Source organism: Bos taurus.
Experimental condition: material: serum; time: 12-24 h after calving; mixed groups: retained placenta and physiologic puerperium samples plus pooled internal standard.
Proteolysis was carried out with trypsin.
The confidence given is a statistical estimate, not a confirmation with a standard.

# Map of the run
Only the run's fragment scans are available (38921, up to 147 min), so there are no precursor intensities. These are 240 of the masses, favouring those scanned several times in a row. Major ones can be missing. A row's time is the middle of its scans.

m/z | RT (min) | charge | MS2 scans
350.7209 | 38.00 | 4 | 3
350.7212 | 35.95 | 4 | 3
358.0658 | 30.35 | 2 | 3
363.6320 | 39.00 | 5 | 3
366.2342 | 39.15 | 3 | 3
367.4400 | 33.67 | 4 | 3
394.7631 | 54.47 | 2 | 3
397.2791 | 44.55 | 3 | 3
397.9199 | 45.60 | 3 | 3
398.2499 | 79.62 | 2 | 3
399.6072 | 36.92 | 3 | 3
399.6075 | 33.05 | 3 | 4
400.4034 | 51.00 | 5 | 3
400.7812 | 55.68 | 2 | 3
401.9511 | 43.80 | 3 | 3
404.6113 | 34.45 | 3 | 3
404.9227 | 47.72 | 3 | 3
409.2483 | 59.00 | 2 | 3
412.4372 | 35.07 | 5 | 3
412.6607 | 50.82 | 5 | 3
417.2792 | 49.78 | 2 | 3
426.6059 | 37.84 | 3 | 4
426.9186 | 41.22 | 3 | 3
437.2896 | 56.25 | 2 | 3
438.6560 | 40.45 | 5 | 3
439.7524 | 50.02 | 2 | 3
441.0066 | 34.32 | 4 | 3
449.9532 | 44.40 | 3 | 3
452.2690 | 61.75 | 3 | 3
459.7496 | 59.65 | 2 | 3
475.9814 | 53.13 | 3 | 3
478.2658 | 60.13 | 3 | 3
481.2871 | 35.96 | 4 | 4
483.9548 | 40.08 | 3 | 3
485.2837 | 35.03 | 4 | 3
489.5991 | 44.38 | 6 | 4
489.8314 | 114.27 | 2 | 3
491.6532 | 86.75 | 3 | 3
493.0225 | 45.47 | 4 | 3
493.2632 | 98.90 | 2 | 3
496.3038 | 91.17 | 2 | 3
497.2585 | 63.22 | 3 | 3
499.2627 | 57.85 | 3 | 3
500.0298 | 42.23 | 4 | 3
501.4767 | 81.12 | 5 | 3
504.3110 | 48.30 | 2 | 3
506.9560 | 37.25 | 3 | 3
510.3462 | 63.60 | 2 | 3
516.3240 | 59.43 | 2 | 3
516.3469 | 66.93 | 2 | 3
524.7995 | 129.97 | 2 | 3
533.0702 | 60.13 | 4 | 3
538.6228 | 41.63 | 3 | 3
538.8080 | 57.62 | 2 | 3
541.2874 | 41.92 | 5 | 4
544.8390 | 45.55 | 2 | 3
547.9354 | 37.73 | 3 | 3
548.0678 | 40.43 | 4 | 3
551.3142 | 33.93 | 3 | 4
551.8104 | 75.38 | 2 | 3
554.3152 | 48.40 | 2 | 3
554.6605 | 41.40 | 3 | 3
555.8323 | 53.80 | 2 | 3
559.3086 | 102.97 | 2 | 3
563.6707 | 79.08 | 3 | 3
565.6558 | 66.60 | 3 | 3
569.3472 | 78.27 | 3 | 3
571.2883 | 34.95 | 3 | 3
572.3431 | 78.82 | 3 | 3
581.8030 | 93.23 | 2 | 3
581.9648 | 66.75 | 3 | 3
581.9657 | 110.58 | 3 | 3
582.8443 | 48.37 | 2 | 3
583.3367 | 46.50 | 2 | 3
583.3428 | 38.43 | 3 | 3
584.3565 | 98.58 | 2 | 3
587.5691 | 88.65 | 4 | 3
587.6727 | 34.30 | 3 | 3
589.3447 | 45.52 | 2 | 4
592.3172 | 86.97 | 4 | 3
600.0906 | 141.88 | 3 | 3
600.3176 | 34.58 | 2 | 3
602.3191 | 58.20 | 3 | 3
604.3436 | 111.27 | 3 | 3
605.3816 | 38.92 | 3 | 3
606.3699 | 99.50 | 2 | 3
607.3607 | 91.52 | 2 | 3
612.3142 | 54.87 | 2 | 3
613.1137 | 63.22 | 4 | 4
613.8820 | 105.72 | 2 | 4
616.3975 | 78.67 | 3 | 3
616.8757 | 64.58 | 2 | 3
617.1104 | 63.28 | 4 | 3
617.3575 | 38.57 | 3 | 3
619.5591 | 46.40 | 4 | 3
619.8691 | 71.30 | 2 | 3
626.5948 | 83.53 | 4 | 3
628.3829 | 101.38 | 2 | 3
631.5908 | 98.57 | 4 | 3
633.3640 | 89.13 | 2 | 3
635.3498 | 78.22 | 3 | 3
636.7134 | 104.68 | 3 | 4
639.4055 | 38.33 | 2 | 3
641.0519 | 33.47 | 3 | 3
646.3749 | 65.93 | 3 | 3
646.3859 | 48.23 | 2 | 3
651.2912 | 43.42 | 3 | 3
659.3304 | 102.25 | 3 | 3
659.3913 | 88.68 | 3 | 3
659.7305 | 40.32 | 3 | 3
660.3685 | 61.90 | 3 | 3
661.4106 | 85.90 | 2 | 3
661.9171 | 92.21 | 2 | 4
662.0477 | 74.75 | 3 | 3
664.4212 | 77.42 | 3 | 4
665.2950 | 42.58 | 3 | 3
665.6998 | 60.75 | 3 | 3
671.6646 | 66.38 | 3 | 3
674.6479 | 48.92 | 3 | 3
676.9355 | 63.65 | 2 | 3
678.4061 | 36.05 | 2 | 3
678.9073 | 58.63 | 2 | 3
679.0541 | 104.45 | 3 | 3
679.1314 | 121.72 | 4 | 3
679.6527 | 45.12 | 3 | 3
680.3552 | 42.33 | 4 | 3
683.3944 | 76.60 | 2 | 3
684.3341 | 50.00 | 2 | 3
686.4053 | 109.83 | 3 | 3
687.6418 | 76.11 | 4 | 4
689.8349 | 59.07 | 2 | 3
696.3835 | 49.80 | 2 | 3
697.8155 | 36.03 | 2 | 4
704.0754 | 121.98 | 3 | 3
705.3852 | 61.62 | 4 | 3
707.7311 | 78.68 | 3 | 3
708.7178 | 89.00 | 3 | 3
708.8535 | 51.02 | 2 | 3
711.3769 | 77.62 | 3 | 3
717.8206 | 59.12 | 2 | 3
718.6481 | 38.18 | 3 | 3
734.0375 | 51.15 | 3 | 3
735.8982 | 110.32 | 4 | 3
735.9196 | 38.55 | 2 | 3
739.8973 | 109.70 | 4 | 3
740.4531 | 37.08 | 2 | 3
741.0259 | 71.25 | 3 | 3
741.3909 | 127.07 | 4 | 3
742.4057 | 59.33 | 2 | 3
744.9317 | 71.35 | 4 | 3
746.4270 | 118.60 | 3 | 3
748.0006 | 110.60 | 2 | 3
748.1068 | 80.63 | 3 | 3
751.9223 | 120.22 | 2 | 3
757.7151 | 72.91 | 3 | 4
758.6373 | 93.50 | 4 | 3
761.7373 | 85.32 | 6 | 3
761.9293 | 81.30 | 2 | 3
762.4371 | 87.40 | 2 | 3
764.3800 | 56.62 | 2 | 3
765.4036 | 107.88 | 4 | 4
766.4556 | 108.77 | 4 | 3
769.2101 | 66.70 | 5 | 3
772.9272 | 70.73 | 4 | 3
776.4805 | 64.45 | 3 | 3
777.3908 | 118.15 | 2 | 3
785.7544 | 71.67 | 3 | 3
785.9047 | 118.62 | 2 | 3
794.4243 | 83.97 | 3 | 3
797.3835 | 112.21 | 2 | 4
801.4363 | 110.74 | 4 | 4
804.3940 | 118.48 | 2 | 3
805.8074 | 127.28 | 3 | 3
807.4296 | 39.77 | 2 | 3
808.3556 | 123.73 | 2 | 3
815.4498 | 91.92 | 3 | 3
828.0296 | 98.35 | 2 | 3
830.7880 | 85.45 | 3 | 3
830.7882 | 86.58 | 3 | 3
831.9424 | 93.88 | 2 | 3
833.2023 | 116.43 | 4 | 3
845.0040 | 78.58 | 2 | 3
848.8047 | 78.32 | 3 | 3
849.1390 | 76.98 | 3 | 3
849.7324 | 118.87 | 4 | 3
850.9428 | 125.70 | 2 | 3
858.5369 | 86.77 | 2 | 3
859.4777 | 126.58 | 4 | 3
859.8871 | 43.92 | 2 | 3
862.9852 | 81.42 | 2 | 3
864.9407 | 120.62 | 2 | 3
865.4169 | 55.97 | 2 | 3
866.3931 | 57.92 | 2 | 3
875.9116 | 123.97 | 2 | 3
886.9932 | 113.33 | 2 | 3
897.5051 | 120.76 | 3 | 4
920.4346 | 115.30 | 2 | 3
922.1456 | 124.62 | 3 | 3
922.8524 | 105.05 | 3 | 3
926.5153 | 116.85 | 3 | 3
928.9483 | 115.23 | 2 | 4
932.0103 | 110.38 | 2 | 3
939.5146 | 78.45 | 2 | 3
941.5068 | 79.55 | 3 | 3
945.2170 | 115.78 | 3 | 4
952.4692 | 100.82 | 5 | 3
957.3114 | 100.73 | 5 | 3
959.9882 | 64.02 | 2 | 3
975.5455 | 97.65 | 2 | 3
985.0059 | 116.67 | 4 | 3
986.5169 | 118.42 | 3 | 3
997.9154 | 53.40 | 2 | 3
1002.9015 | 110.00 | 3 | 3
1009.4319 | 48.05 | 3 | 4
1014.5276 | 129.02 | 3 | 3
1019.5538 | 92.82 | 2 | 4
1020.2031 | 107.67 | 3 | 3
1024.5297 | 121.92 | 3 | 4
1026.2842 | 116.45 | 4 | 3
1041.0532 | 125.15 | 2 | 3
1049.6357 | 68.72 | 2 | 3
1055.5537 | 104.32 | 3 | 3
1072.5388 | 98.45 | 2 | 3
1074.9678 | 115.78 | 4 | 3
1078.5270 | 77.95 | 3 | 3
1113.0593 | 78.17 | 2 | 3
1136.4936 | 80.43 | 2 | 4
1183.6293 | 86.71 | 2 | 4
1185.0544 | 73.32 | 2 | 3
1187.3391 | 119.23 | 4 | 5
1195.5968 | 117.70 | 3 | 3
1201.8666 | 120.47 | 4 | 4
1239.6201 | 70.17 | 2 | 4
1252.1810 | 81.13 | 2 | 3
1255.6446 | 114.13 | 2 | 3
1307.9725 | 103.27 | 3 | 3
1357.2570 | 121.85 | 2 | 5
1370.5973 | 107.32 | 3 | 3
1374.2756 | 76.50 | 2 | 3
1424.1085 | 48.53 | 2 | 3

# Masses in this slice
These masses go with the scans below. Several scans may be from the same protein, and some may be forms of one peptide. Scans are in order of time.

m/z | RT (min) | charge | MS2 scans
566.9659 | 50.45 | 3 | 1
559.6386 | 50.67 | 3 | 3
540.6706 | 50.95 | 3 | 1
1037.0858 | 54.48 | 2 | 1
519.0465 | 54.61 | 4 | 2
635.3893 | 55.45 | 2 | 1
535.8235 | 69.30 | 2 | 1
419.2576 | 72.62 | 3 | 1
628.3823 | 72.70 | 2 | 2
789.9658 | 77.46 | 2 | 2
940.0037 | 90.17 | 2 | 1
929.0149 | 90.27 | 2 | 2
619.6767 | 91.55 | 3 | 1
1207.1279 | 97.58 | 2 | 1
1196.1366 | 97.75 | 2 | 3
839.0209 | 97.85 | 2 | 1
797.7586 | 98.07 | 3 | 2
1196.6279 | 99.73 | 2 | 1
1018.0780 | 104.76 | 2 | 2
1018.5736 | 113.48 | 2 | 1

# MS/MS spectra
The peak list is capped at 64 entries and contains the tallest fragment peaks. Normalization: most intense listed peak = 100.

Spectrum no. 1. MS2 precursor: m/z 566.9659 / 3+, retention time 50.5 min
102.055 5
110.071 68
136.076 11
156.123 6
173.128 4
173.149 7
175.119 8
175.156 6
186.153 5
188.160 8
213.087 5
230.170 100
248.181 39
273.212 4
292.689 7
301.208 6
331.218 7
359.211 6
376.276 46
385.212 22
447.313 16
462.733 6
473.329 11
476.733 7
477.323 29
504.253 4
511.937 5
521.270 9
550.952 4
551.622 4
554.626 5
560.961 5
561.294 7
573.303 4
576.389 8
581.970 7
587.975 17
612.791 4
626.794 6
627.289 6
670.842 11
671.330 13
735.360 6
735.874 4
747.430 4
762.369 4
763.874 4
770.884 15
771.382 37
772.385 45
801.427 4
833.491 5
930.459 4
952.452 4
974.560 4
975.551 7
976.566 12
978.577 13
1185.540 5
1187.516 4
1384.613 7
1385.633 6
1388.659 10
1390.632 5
Marked peaks:
* 376.276 = y1 +K[TMT6plex]
* 447.313 = y2 +A
* 292.689 = y3(2+) +H
* 747.430 = y4 +Y
* 670.842 = y11(2+)
* 359.211 = b1 +[TMT6plex]-E
* 801.427 = b7
* 952.452 = b8 +E[Cation:Na]
* 626.794 = b10(2+) +YH
* 476.733 = y6-NH3(2+)
* 331.218 = a1
* 560.961 = parent-H2O(3+)
* 561.294 = parent-NH3(3+)
* 102.055 = Imm-E
* 110.071 = Imm-H
* 136.076 = Imm-Y
* 230.170 = tag ion
Candidate: [TMT6plex]-EGGGSLAEYHAK[TMT6plex] with a sodium ion in place of a proton (+21.982 Da) (unlocalised)
Chance of being right: 0.90

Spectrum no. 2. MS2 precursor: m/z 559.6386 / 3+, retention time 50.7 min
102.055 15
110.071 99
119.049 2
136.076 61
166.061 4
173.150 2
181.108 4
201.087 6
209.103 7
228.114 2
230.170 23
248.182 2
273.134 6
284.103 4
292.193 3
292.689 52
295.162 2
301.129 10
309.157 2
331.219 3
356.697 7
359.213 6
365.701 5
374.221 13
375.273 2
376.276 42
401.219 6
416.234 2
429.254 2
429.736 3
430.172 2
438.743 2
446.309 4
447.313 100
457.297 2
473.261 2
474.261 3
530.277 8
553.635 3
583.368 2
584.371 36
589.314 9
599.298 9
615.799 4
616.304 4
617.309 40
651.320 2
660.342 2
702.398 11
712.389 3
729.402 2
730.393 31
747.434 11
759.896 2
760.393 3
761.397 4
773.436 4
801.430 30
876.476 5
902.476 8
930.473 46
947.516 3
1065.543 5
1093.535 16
Relative to scan 1, the neutral mass is about 21.98 Da lighter. Recurring here: that scan's b1, b7, y1, y2, y3(2+) and y4. Shifted by that mass, divided by the ion's charge: scan 1's b8 to 930.473, b10(2+) to 615.799.
Marked peaks:
* 376.276 = y1 +K[TMT6plex]
* 447.313 = y2 +A
* 584.371 = y3 +H
* 292.689 = y3(2+)
* 747.434 = y4 +Y
* 374.221 = y4(2+)
* 876.476 = y5 +E
* 438.743 = y5(2+)
* 947.516 = y6 +A
* 474.261 = y6(2+)
* 359.213 = b1 +[TMT6plex]-E
* 416.234 = b2 +G
* 530.277 = b4 +GG
* 617.309 = b5 +S
* 730.393 = b6 +L
* 801.430 = b7 +A
* 930.473 = b8 +E
* 1093.535 = b9 +Y
* 615.799 = b10(2+) +H
* 651.320 = b11(2+) +A
* 429.736 = y5-H2O(2+)
* 599.298 = b5-H2O
* 712.389 = b6-H2O
* 331.219 = a1
* 589.314 = a5
* 702.398 = a6
* 773.436 = a7
* 902.476 = a8
* 1065.543 = a9
* 553.635 = parent-H2O(3+)
* 181.108 = int(HA-CO)
* 201.087 = int(AE)
* 209.103 = int(HA)
* 273.134 = int(YH-CO)
* 301.129 = int(YH)
* 430.172 = int(EYH)
* 102.055 = Imm-E
* 110.071 = Imm-H
* 136.076 = Imm-Y
* 230.170 = tag ion
* 616.304 = b10(2+) iso1
Candidate: [TMT6plex]-EGGGSLAEYHAK[TMT6plex]
Chance of being right: 0.99

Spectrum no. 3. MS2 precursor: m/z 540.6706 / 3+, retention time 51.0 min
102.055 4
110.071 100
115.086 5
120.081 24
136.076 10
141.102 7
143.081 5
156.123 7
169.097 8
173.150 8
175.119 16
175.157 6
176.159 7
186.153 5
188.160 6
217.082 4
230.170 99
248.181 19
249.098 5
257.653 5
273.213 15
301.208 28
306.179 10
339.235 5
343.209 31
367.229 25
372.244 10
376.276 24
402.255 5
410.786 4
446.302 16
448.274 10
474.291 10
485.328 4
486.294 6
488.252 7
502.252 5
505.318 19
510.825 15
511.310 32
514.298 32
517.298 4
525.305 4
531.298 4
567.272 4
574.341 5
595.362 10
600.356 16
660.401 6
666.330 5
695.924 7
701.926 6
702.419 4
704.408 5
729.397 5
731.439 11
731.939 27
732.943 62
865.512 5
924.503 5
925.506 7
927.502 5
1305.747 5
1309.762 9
Marked peaks:
* 376.276 = y1 +K[TMT6plex]
* 410.786 = y3(2+) +SK[TMT6plex]
* 446.302 = y4(2+) +A
* 510.825 = y5(2+) +E
* 660.401 = y8(2+) +AID
* 301.208 = b1 +[TMT6plex]-A
* 372.244 = b2 +A
* 485.328 = b3 +I
* 600.356 = b4 +D
* 729.397 = b5 +E
* 273.213 = a1
* 102.055 = Imm-E
* 230.170 = tag ion
Candidate: [TMT6plex]-AAIDEASK[TMT6plex]K[TMT6plex]
Chance of being right: 0.99

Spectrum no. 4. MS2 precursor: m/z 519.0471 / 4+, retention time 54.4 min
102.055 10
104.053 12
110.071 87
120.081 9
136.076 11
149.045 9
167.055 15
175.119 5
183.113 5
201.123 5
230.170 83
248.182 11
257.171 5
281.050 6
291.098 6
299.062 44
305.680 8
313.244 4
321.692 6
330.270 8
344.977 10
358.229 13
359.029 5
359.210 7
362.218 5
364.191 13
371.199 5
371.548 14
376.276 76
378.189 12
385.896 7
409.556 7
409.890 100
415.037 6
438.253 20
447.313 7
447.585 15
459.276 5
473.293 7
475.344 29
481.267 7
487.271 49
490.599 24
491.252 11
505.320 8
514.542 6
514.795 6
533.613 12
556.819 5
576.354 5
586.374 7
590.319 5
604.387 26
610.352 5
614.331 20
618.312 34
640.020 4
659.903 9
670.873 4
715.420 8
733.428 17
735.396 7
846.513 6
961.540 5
Marked peaks:
* 376.276 = y1 +K[TMT6plex]
* 475.344 = y2 +V
* 604.387 = y3 +E
* 733.428 = y4 +E
* 846.513 = y5 +L
* 961.540 = y6 +D
* 659.903 = y7(2+) +K[TMT6plex]
* 358.229 = b1 +[TMT6plex]-Q
* 487.271 = b2 +E
* 618.312 = b3 +M
* 378.189 = b4(2+) +H
* 556.819 = b5(2+) +K[TMT6plex]
* 371.548 = b5(3+)
* 614.331 = b6(2+) +D
* 409.890 = b6(3+)
* 670.873 = b7(2+) +L
* 447.585 = b7(3+)
* 735.396 = b8(2+) +E
* 490.599 = b8(3+)
* 533.613 = b9(3+) +E
* 586.374 = y3-H2O
* 715.420 = y4-H2O
* 459.276 = a2
* 590.319 = a3
* 514.542 = parent-H2O(4+)
* 473.293 = int(K[TMT6plex]D)
* 610.352 = int(HK[TMT6plex]D)
* 102.055 = Imm-E
* 104.053 = Imm-M
* 110.071 = Imm-H
* 230.170 = tag ion
* 514.795 = parent-H2O(4+) iso1
Candidate: [TMT6plex]-QEMHK[TMT6plex]DLEEVK[TMT6plex]
Chance of being right: 0.99

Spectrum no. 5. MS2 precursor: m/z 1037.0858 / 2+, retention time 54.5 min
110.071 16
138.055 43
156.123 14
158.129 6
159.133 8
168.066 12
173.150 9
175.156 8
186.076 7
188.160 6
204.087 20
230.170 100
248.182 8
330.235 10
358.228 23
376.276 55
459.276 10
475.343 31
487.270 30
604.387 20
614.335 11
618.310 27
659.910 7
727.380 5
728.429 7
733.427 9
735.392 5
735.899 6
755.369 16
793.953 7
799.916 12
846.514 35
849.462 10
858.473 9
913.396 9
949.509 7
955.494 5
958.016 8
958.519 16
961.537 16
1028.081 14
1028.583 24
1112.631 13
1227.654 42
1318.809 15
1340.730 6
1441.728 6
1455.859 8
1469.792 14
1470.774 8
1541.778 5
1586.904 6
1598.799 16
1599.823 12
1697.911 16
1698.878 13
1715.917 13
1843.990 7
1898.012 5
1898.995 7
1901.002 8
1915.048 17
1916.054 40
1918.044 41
The same neutral mass as scan 4, at another charge and at about the same time. The peaks in common include that scan's b8(2+), y1, y2, y3, y4, y5, y6 and y7(2+).
Marked peaks:
* 376.276 = y1 +K[TMT6plex]
* 475.343 = y2 +V
* 604.387 = y3 +E
* 733.427 = y4 +E
* 846.514 = y5 +L
* 961.537 = y6 +D
* 1318.809 = y7 +K[TMT6plex]
* 659.910 = y7(2+)
* 1455.859 = y8 +H
* 728.429 = y8(2+)
* 1586.904 = y9 +M
* 793.953 = y9(2+)
* 1715.917 = y10 +E
* 858.473 = y10(2+)
* 358.228 = b1 +[TMT6plex]-Q
* 487.270 = b2 +E
* 618.310 = b3 +M
* 755.369 = b4 +H
* 1112.631 = b5 +K[TMT6plex]
* 1227.654 = b6 +D
* 614.335 = b6(2+)
* 1340.730 = b7 +L
* 1469.792 = b8 +E
* 735.392 = b8(2+)
* 1598.799 = b9 +E
* 799.916 = b9(2+)
* 1697.911 = b10 +V
* 849.462 = b10(2+)
* 330.235 = a1
* 459.276 = a2
* 727.380 = a4
* 1028.081 = parent-H2O(2+)
* 1028.583 = parent-NH3(2+)
* 110.071 = Imm-H
* 230.170 = tag ion
* 735.899 = b8(2+) iso1
Candidate: [TMT6plex]-QEMHK[TMT6plex]DLEEVK[TMT6plex]
Chance of being right: 0.99

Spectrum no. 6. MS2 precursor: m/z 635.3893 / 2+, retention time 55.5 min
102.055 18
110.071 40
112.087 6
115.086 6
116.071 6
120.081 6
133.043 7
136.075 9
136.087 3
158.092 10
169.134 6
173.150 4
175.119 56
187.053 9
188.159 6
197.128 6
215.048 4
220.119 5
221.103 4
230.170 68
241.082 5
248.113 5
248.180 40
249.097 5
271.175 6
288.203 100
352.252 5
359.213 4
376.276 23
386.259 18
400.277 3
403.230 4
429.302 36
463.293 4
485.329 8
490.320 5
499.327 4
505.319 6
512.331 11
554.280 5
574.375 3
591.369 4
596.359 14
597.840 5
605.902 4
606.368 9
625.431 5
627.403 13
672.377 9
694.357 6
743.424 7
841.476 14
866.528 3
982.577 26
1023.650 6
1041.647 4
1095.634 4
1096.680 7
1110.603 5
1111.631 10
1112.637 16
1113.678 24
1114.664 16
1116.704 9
Marked peaks:
* 175.119 = y1 +R
* 288.203 = y2 +L
* 403.230 = y3 +D
* 841.476 = y7
* 429.302 = b2 +AK[TMT6plex]
* 982.577 = b7
* 158.092 = y1-NH3
* 271.175 = y2-NH3
* 554.280 = int(PVLED)
* 102.055 = Imm-E
* 112.087 = Imm-R-NH3
* 230.170 = tag ion
Candidate: AK[TMT6plex]PVLEDLR
Chance of being right: 0.99

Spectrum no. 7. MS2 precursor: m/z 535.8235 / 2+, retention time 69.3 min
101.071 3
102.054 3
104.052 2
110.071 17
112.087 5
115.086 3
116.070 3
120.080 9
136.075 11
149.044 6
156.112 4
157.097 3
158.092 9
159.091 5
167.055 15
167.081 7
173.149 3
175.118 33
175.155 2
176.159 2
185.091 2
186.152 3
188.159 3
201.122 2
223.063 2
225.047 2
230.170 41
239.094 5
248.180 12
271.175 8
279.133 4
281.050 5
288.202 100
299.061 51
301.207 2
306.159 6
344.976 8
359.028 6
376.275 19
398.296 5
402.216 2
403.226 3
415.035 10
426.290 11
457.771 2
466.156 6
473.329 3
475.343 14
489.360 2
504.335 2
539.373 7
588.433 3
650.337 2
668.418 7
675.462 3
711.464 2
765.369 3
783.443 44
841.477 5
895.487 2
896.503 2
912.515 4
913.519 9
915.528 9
Relative to scan 6, the neutral mass is about 199.13 Da lighter. The peaks in common include that scan's y1, y2 and y3. Moved by the same mass: scan 6's b7 to 783.443 (b5 here).
Marked peaks:
* 175.118 = y1 +R
* 288.202 = y2 +L
* 403.226 = y3 +D
* 426.290 = b2 +[TMT6plex]-PV
* 539.373 = b3 +L
* 668.418 = b4 +E
* 783.443 = b5 +D
* 158.092 = y1-NH3
* 271.175 = y2-NH3
* 398.296 = a2
* 102.054 = Imm-E
* 112.087 = Imm-R-NH3
* 230.170 = tag ion
Candidate: [TMT6plex]-PVLEDLR
Chance of being right: 0.95

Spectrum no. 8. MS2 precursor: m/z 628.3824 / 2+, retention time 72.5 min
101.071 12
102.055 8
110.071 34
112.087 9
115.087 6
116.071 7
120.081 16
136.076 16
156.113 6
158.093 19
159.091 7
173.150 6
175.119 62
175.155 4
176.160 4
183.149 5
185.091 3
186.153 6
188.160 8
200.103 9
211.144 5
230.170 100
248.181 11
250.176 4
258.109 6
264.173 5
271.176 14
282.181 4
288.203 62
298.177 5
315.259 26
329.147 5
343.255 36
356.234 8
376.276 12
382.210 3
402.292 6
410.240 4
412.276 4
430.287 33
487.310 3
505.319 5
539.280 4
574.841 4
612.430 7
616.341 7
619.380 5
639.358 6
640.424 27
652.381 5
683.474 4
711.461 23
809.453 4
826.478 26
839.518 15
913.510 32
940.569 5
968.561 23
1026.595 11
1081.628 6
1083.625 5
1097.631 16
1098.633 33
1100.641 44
Marked peaks:
* 175.119 = y1 +R
* 288.203 = y2 +L
* 616.341 = y5 +AQE
* 826.478 = y7 +PL
* 913.510 = y8 +S
* 343.255 = b1 +[TMT6plex]-L
* 430.287 = b2 +S
* 640.424 = b4 +PL
* 711.461 = b5 +A
* 839.518 = b6 +Q
* 968.561 = b7 +E
* 158.093 = y1-NH3
* 271.176 = y2-NH3
* 809.453 = y7-NH3
* 412.276 = b2-H2O
* 315.259 = a1
* 402.292 = a2
* 612.430 = a4
* 940.569 = a7
* 619.380 = parent-H2O(2+)
* 183.149 = int(PL-CO)
* 185.091 = int(SP)
* 200.103 = int(AQ)
* 211.144 = int(PL)
* 258.109 = int(QE)
* 282.181 = int(PLA)
* 298.177 = int(SPL)
* 329.147 = int(AQE)
* 410.240 = int(PLAQ)
* 539.280 = int(PLAQE)
* 101.071 = Imm-Q
* 102.055 = Imm-E
* 112.087 = Imm-R-NH3
* 230.170 = tag ion
Candidate: [TMT6plex]-LSPLAQELR
Chance of being right: 0.99

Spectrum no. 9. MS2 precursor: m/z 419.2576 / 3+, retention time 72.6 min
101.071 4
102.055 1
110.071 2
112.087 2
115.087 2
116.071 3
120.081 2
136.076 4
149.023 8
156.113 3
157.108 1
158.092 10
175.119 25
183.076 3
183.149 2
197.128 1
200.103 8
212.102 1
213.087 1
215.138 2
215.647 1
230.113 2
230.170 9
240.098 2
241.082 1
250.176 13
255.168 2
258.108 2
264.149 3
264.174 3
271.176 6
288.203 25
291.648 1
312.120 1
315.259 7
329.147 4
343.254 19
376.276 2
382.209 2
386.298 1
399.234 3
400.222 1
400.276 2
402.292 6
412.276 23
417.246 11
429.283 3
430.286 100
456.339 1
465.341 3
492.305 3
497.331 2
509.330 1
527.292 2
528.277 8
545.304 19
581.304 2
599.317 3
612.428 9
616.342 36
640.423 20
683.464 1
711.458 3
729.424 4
Same neutral mass as scan 8, at another charge and at about the same time. Shared peaks include that scan's b1, b2, b4, b5, y1, y2 and y5.
Marked peaks:
* 175.119 = y1 +R
* 288.203 = y2 +L
* 417.246 = y3 +E
* 545.304 = y4 +Q
* 616.342 = y5 +A
* 729.424 = y6 +L
* 343.254 = b1 +[TMT6plex]-L
* 430.286 = b2 +S
* 640.423 = b4 +PL
* 711.458 = b5 +A
* 157.108 = y1-H2O
* 158.092 = y1-NH3
* 271.176 = y2-NH3
* 399.234 = y3-H2O
* 400.222 = y3-NH3
* 527.292 = y4-H2O
* 528.277 = y4-NH3
* 264.149 = y4-H2O(2+)
* 599.317 = y5-NH3
* 412.276 = b2-H2O
* 509.330 = b3-H2O
* 315.259 = a1
* 402.292 = a2
* 612.428 = a4
* 683.464 = a5
* 200.103 = int(AQ)
* 230.113 = int(QE-CO)
* 240.098 = int(QE-H2O)
* 258.108 = int(QE)
* 329.147 = int(AQE)
* 101.071 = Imm-Q
* 102.055 = Imm-E
* 112.087 = Imm-R-NH3
* 230.170 = tag ion
Candidate: [TMT6plex]-LSPLAQELR
Chance of being right: 0.99

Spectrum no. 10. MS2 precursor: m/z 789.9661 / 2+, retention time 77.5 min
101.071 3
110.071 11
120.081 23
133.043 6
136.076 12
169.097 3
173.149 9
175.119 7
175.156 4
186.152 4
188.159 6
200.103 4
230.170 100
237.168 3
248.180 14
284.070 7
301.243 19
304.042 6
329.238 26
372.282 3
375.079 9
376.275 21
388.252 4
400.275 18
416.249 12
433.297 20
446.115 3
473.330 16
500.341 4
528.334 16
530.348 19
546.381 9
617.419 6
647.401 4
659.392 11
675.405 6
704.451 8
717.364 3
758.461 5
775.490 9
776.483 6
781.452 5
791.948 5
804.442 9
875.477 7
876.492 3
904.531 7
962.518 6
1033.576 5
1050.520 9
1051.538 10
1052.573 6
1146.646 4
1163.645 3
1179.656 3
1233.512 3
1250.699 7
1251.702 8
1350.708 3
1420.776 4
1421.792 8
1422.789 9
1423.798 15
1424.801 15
Marked peaks:
* 376.275 = y1 +K[TMT6plex]
* 433.297 = y2 +G
* 546.381 = y3 +L
* 617.419 = y4 +A
* 704.451 = y5 +S
* 775.490 = y6 +A
* 388.252 = y6(2+)
* 904.531 = y7 +E
* 1179.656 = y9 +QF
* 1250.699 = y10 +A
* 329.238 = b1 +[TMT6plex]-V
* 400.275 = b2 +A
* 528.334 = b3 +Q
* 675.405 = b4 +F
* 804.442 = b5 +E
* 875.477 = b6 +A
* 962.518 = b7 +S
* 1146.646 = b9 +AL
* 758.461 = y6-NH3
* 301.243 = a1
* 372.282 = a2
* 500.341 = a3
* 781.452 = parent-NH3(2+)
* 101.071 = Imm-Q
* 120.081 = Imm-F
* 230.170 = tag ion
* 1251.702 = y10 iso1
Candidate: [TMT6plex]-VAQFEASALGK[TMT6plex]
Chance of being right: 0.99

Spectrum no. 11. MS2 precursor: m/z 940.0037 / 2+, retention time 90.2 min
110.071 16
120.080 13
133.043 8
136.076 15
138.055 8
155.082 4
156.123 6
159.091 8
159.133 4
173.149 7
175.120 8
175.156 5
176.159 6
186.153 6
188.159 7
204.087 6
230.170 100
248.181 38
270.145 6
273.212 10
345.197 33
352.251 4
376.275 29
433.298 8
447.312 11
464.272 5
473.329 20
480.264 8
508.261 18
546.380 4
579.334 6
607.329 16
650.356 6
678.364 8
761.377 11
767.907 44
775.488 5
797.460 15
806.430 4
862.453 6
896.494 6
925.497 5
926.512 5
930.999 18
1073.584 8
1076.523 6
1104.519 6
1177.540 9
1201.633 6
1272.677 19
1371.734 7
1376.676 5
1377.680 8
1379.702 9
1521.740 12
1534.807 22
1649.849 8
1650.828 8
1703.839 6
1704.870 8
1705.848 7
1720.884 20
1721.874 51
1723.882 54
Relative to scan 10, this peptide measures about 300.08 Da heavier. Recurring here: scan 10's y1, y2, y3 and y6. Shifted by that mass: scan 10's b5 to 1104.519 (b7 here).
Marked peaks:
* 376.275 = y1 +K[TMT6plex]
* 433.298 = y2 +G
* 546.380 = y3 +L
* 775.488 = y6 +ASA
* 926.512 = y7 +E[Cation:Na]
* 1073.584 = y8 +F
* 1201.633 = y9 +Q
* 1272.677 = y10 +A
* 1371.734 = y11 +V
* 1534.807 = y12 +Y
* 767.907 = y12(2+)
* 345.197 = b1 +[TMT6plex]-D
* 508.261 = b2 +Y
* 607.329 = b3 +V
* 678.364 = b4 +A
* 806.430 = b5 +Q
* 1104.519 = b7 +FE[Cation:Na]
* 480.264 = a2
* 579.334 = a3
* 1076.523 = a7
* 930.999 = parent-H2O(2+)
* 120.080 = Imm-F
* 136.076 = Imm-Y
* 230.170 = tag ion
Candidate: [TMT6plex]-DYVAQFEASALGK[TMT6plex] with a sodium ion in place of a proton (+21.982 Da) (unlocalised)
Chance of being right: 0.90

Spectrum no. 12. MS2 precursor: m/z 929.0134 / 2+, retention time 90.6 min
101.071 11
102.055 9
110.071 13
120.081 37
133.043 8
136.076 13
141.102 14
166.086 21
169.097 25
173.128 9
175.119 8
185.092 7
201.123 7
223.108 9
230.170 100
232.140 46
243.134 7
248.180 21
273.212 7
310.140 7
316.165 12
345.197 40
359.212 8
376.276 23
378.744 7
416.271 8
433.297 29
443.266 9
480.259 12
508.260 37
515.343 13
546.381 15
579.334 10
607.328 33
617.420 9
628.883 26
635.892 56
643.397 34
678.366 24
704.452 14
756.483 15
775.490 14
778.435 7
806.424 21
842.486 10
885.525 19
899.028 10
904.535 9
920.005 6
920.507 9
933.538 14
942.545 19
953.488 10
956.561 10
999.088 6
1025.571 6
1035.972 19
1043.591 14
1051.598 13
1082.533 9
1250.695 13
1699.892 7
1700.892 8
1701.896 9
Compared with scan 11, this peptide measures about 21.98 Da lighter. The peaks in common include that scan's b2, b3, b4, b5, y1, y2, y3 and y6. Moved by the same mass: that scan's b7 to 1082.533, y7 to 904.535, y8 to 1051.598, y10 to 1250.695.
Marked peaks:
* 376.276 = y1 +K[TMT6plex]
* 433.297 = y2 +G
* 546.381 = y3 +L
* 617.420 = y4 +A
* 704.452 = y5 +S
* 775.490 = y6 +A
* 904.535 = y7 +E
* 1051.598 = y8 +F
* 1250.695 = y10 +AQ
* 345.197 = b1 +[TMT6plex]-D
* 508.260 = b2 +Y
* 607.328 = b3 +V
* 678.366 = b4 +A
* 806.424 = b5 +Q
* 953.488 = b6 +F
* 1082.533 = b7 +E
* 416.271 = y2-NH3
* 579.334 = a3
* 778.435 = a5
* 920.005 = parent-H2O(2+)
* 101.071 = Imm-Q
* 102.055 = Imm-E
* 120.081 = Imm-F
* 136.076 = Imm-Y
* 230.170 = tag ion
* 920.507 = parent-H2O(2+) iso1
Candidate: [TMT6plex]-DYVAQFEASALGK[TMT6plex]
Chance of being right: 0.99

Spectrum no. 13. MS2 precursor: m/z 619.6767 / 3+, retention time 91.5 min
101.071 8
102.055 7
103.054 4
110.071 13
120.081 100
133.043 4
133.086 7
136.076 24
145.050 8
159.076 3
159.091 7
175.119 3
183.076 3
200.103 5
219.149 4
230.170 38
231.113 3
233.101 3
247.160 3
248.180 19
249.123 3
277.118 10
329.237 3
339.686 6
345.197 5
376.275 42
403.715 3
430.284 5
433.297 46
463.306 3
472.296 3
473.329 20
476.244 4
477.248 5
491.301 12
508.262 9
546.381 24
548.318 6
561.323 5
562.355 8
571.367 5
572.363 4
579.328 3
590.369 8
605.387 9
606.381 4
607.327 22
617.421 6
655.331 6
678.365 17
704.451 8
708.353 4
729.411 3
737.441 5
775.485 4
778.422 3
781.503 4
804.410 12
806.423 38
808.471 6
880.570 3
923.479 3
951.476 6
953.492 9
The same neutral mass as scan 12, at another charge. Recurring here: that scan's b5, b6, y1, y2, y3, y4, y5 and y6.
Marked peaks:
* 376.275 = y1 +K[TMT6plex]
* 433.297 = y2 +G
* 546.381 = y3 +L
* 617.421 = y4 +A
* 704.451 = y5 +S
* 775.485 = y6 +A
* 345.197 = b1 +[TMT6plex]-D
* 508.262 = b2 +Y
* 607.327 = b3 +V
* 678.365 = b4 +A
* 806.423 = b5 +Q
* 953.492 = b6 +F
* 579.328 = a3
* 159.076 = int(AS)
* 200.103 = int(AQ)
* 249.123 = int(FE-CO)
* 277.118 = int(FE)
* 101.071 = Imm-Q
* 102.055 = Imm-E
* 120.081 = Imm-F
* 136.076 = Imm-Y
* 230.170 = tag ion
Candidate: [TMT6plex]-DYVAQFEASALGK[TMT6plex]
Chance of being right: 0.99

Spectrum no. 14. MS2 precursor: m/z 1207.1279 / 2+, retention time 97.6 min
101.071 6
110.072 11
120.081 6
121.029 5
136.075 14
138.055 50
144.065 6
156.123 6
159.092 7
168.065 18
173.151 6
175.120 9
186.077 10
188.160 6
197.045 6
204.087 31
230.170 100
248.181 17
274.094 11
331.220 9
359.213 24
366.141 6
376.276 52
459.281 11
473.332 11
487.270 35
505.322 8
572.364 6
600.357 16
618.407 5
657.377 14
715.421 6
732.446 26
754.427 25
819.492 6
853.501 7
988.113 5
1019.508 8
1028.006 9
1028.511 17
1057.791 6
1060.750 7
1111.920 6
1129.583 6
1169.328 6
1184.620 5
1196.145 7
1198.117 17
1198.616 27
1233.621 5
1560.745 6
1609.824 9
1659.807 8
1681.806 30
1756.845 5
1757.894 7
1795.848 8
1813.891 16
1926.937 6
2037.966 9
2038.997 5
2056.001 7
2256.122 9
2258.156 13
Marked peaks:
* 376.276 = y1 +K[TMT6plex]
* 505.322 = y2 +E
* 618.407 = y3 +L
* 732.446 = y4 +N
* 1560.745 = y10
* 1659.807 = y11 +V
* 1756.845 = y12 +P
* 1813.891 = y13 +G
* 1028.006 = y15(2+) +QL
* 359.213 = b1 +[TMT6plex]-E
* 487.270 = b2 +Q
* 600.357 = b3 +L
* 657.377 = b4 +G
* 754.427 = b5 +P
* 853.501 = b6 +V
* 1233.621 = b9 +TQE[Cation:Na]
* 1681.806 = b12 +FWD
* 1795.848 = b13 +N
* 2037.966 = b15 +LE
* 715.421 = y4-NH3
* 1019.508 = y15-NH3(2+)
* 331.220 = a1
* 459.281 = a2
* 572.364 = a3
* 1198.117 = parent-H2O(2+)
* 1198.616 = parent-NH3(2+)
* 101.071 = Imm-Q
* 120.081 = Imm-F
* 159.092 = Imm-W
* 230.170 = tag ion
* 1028.511 = y15(2+) iso1
Candidate: [TMT6plex]-EQLGPVTQEFWDNLEK[TMT6plex], carrying a sodium ion in place of a proton (+21.982 Da) at an undetermined site
Chance of being right: 0.90

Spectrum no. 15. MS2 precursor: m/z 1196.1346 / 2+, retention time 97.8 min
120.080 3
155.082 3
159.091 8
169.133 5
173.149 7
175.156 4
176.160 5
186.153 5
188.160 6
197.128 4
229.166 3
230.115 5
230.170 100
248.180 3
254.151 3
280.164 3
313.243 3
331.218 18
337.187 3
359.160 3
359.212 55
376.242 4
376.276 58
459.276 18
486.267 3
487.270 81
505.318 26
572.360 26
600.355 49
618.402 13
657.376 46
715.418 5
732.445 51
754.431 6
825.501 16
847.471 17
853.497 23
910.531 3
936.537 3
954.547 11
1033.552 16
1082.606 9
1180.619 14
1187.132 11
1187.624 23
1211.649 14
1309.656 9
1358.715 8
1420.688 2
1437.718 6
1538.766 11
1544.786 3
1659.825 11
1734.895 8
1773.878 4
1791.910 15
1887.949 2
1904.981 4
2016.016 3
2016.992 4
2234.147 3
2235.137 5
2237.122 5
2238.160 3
Against scan 14, this peptide measures about 21.99 Da lighter. The peaks in common include scan 14's b3, b4, b5, b6, y1, y2, y3 and y4. Shifted by that mass: scan 14's b9 to 1211.649, b12 to 1659.825, b13 to 1773.878, y10 to 1538.766, y12 to 1734.895.
Marked peaks:
* 376.276 = y1 +K[TMT6plex]
* 505.318 = y2 +E
* 618.402 = y3 +L
* 732.445 = y4 +N
* 847.471 = y5 +D
* 1033.552 = y6 +W
* 1180.619 = y7 +F
* 1309.656 = y8 +E
* 1437.718 = y9 +Q
* 1538.766 = y10 +T
* 1734.895 = y12 +PV
* 1791.910 = y13 +G
* 1904.981 = y14 +L
* 359.212 = b1 +[TMT6plex]-E
* 487.270 = b2 +Q
* 600.355 = b3 +L
* 657.376 = b4 +G
* 754.431 = b5 +P
* 853.497 = b6 +V
* 954.547 = b7 +T
* 1082.606 = b8 +Q
* 1211.649 = b9 +E
* 1358.715 = b10 +F
* 1544.786 = b11 +W
* 1659.825 = b12 +D
* 1773.878 = b13 +N
* 715.418 = y4-NH3
* 1420.688 = y9-NH3
* 936.537 = b7-H2O
* 331.218 = a1
* 459.276 = a2
* 572.360 = a3
* 825.501 = a6
* 1187.132 = parent-H2O(2+)
* 1187.624 = parent-NH3(2+)
* 155.082 = int(GP)
* 169.133 = int(PV-CO)
* 197.128 = int(PV)
* 230.115 = int(TQ)
* 254.151 = int(GPV)
* 120.080 = Imm-F
* 159.091 = Imm-W
* 230.170 = tag ion
Candidate: [TMT6plex]-EQLGPVTQEFWDNLEK[TMT6plex]
Chance of being right: 0.99

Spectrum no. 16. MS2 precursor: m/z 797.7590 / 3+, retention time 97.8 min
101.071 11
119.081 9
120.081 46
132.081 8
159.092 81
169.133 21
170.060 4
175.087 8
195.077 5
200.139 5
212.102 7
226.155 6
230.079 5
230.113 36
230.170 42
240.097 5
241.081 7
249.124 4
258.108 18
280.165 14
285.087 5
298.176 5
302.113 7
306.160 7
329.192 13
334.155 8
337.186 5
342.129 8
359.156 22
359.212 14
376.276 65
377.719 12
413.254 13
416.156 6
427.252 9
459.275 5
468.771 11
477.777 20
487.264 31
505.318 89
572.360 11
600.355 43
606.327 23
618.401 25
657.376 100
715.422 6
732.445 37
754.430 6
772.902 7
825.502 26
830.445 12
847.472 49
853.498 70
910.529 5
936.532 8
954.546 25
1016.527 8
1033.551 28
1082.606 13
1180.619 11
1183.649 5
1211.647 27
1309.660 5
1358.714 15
The same neutral mass as scan 15, at another charge and at about the same time. Recurring here: scan 15's y1, y2, y3, y4, y5, y6, y7 and y8.
Marked peaks:
* 376.276 = y1 +K[TMT6plex]
* 505.318 = y2 +E
* 618.401 = y3 +L
* 732.445 = y4 +N
* 847.472 = y5 +D
* 1033.551 = y6 +W
* 1180.619 = y7 +F
* 1309.660 = y8 +E
* 359.212 = b1 +[TMT6plex]-E
* 600.355 = b3 +QL
* 657.376 = b4 +G
* 754.430 = b5 +P
* 853.498 = b6 +V
* 954.546 = b7 +T
* 1082.606 = b8 +Q
* 1211.647 = b9 +E
* 1358.714 = b10 +F
* 715.422 = y4-NH3
* 830.445 = y5-NH3
* 1016.527 = y6-NH3
* 936.532 = b7-H2O
* 459.275 = a2
* 572.360 = a3
* 825.502 = a6
* 1183.649 = a9
* 212.102 = int(TQ-H2O)
* 230.113 = int(TQ)
* 240.097 = int(QE-H2O)
* 258.108 = int(QE)
* 280.165 = int(PVT-H2O)
* 298.176 = int(PVT)
* 302.113 = int(WD)
* 306.160 = int(FW-CO)
* 334.155 = int(FW)
* 359.156 = int(TQE)
* 416.156 = int(WDN)
* 101.071 = Imm-Q
* 120.081 = Imm-F
* 159.092 = Imm-W
* 230.170 = tag ion
Candidate: [TMT6plex]-EQLGPVTQEFWDNLEK[TMT6plex]
Chance of being right: 0.99

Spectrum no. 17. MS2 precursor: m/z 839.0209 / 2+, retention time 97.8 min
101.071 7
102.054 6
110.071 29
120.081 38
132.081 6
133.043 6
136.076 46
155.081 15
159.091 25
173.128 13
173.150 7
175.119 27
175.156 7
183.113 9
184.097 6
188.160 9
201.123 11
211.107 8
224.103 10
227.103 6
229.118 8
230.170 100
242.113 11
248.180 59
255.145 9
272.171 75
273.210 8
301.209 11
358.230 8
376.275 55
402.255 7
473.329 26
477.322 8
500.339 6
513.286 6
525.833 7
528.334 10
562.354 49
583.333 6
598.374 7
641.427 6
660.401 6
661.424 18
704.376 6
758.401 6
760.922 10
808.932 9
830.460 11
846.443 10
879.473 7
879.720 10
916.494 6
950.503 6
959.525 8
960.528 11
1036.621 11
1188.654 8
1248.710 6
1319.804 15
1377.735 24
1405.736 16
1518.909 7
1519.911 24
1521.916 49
Marked peaks: none made
Candidate: unassigned

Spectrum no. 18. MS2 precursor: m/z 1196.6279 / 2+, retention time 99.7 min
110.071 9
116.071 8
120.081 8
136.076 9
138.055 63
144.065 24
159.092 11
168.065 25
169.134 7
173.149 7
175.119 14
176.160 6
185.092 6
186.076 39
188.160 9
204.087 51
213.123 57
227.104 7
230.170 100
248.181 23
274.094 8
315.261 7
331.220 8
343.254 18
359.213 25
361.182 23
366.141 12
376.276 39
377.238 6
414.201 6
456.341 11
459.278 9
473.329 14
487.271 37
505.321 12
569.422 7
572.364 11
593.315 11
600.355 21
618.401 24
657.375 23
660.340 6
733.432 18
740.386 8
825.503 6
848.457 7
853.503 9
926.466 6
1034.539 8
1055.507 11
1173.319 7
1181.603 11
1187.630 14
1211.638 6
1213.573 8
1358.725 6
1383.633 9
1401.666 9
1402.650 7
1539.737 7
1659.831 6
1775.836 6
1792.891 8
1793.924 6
Against scan 16, this peptide measures about 0.99 Da heavier. Recurring here: scan 16's b3, b4, b6, b9, b10, y1, y2 and y3. Shifted by that mass: that scan's y4 to 733.432, y5 to 848.457, y6 to 1034.539, y7 to 1181.603.
Marked peaks:
* 376.276 = y1 +K[TMT6plex]
* 505.321 = y2 +E
* 618.401 = y3 +L
* 733.432 = y4 +N[Deamidated]
* 848.457 = y5 +D
* 1034.539 = y6 +W
* 1181.603 = y7 +F
* 1539.737 = y10 +TQE
* 1792.891 = y13 +GPV
* 359.213 = b1 +[TMT6plex]-E
* 487.271 = b2 +Q
* 600.355 = b3 +L
* 657.375 = b4 +G
* 853.503 = b6 +PV
* 1211.638 = b9 +TQE
* 1358.725 = b10 +F
* 1659.831 = b12 +WD
* 331.220 = a1
* 459.278 = a2
* 572.364 = a3
* 825.503 = a6
* 1187.630 = parent-H2O(2+)
* 120.081 = Imm-F
* 159.092 = Imm-W
* 230.170 = tag ion
Candidate: [TMT6plex]-EQLGPVTQEFWDN[Deamidated]LEK[TMT6plex]
Chance of being right: 0.99

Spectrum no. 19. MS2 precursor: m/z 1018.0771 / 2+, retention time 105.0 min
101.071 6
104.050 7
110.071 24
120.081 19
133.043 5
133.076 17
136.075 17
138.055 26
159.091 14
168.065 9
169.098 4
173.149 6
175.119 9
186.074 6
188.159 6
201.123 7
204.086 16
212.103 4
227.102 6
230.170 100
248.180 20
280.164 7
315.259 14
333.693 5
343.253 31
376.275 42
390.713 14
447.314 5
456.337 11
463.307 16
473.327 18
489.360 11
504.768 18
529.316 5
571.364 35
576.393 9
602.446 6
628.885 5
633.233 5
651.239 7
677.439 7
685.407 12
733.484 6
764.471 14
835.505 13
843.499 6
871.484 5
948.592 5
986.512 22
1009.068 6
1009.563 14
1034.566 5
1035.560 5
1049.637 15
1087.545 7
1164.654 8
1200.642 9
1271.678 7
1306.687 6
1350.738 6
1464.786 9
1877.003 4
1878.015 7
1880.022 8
Marked peaks:
* 376.275 = y1 +K[TMT6plex]
* 463.307 = y2 +S
* 576.393 = y3 +L
* 677.439 = y4 +T
* 764.471 = y5 +S
* 835.505 = y6 +A
* 948.592 = y7 +L
* 1049.637 = y8 +T
* 1350.738 = y10 +WD
* 1464.786 = y11 +N
* 343.253 = b1 +[TMT6plex]-L
* 456.337 = b2 +L
* 571.364 = b3 +D
* 685.407 = b4 +N
* 871.484 = b5 +W
* 986.512 = b6 +D
* 1200.642 = b8 +TL
* 1271.678 = b9 +A
* 315.259 = a1
* 1009.068 = parent-H2O(2+)
* 1009.563 = parent-NH3(2+)
* 201.123 = int(LS)
* 159.091 = Imm-W
* 230.170 = tag ion
Candidate: [TMT6plex]-LLDNWDTLASTLSK[TMT6plex]
Chance of being right: 0.99

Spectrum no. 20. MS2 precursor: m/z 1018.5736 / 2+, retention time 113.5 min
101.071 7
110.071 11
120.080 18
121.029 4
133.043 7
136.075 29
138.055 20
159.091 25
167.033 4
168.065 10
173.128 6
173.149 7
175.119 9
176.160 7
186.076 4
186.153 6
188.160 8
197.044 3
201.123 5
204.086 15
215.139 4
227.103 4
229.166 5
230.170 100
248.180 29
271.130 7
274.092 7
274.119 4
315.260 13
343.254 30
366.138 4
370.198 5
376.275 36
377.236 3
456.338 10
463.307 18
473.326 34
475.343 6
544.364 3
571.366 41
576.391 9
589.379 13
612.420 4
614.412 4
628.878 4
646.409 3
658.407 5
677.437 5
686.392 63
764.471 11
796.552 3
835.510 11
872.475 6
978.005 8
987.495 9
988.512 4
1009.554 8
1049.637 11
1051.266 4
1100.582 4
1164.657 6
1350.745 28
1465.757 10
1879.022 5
Against scan 19, this peptide measures about 0.99 Da heavier. Recurring here: scan 19's y1, y2, y3, y4, y5, y6, y8 and y10. Moved by the same mass: that scan's b4 to 686.392, b5 to 872.475, b6 to 987.495, y11 to 1465.757.
Marked peaks:
* 376.275 = y1 +K[TMT6plex]
* 463.307 = y2 +S
* 576.391 = y3 +L
* 677.437 = y4 +T
* 764.471 = y5 +S
* 835.510 = y6 +A
* 1049.637 = y8 +TL
* 1164.657 = y9 +D
* 1350.745 = y10 +W
* 1465.757 = y11 +N[Deamidated]
* 343.254 = b1 +[TMT6plex]-L
* 456.338 = b2 +L
* 571.366 = b3 +D
* 686.392 = b4 +N[Deamidated]
* 872.475 = b5 +W
* 987.495 = b6 +D
* 315.260 = a1
* 1009.554 = parent-H2O(2+)
* 173.128 = int(LS-CO)
* 201.123 = int(LS)
* 215.139 = int(TL)
* 159.091 = Imm-W
* 230.170 = tag ion
Candidate: [TMT6plex]-LLDN[Deamidated]WDTLASTLSK[TMT6plex]
Chance of being right: 0.98

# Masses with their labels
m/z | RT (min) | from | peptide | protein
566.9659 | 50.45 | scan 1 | [TMT6plex]-EGGGSLAEYHAK[TMT6plex] with a sodium ion in place of a proton (+21.982 Da); the site is not settled | APOA1
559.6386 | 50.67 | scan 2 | [TMT6plex]-EGGGSLAEYHAK[TMT6plex] | APOA1
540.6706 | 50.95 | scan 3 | [TMT6plex]-AAIDEASK[TMT6plex]K[TMT6plex] | APOA1
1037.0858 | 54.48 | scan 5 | [TMT6plex]-QEMHK[TMT6plex]DLEEVK[TMT6plex] | APOA1
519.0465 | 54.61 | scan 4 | [TMT6plex]-QEMHK[TMT6plex]DLEEVK[TMT6plex] | APOA1
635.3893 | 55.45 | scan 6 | AK[TMT6plex]PVLEDLR | APOA1
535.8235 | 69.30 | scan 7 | [TMT6plex]-PVLEDLR | APOA1
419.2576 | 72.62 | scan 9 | [TMT6plex]-LSPLAQELR | APOA1
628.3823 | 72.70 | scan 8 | [TMT6plex]-LSPLAQELR | APOA1
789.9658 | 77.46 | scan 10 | [TMT6plex]-VAQFEASALGK[TMT6plex] | APOA1
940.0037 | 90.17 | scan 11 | [TMT6plex]-DYVAQFEASALGK[TMT6plex] and a sodium ion in place of a proton (+21.982 Da), position not fixed by the fragments | APOA1
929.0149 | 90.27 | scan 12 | [TMT6plex]-DYVAQFEASALGK[TMT6plex] | APOA1
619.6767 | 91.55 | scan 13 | [TMT6plex]-DYVAQFEASALGK[TMT6plex] | APOA1
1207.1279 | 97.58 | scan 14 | [TMT6plex]-EQLGPVTQEFWDNLEK[TMT6plex] and a sodium ion in place of a proton (+21.982 Da), position not fixed by the fragments | APOA1
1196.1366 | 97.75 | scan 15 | [TMT6plex]-EQLGPVTQEFWDNLEK[TMT6plex] | APOA1
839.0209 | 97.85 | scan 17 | unknown | -
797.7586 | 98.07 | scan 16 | [TMT6plex]-EQLGPVTQEFWDNLEK[TMT6plex] | APOA1
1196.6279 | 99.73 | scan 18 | [TMT6plex]-EQLGPVTQEFWDN[Deamidated]LEK[TMT6plex] | APOA1
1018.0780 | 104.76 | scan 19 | [TMT6plex]-LLDNWDTLASTLSK[TMT6plex] | APOA1
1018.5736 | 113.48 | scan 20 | [TMT6plex]-LLDN[Deamidated]WDTLASTLSK[TMT6plex] | APOA1

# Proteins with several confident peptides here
- Scans 1, 2, 3, 4, 5, 6, 7, 8, 9, 10, 11, 12, 13, 14, 15, 16, 18, 19 and 20: 10 peptides of Apolipoprotein A-I (APOA1, P15497). These scans cover residues 51-63, 69-82, 85-100, 107-117, 164-172, 206-217, 229-237 and 253-261 of its 265 residues.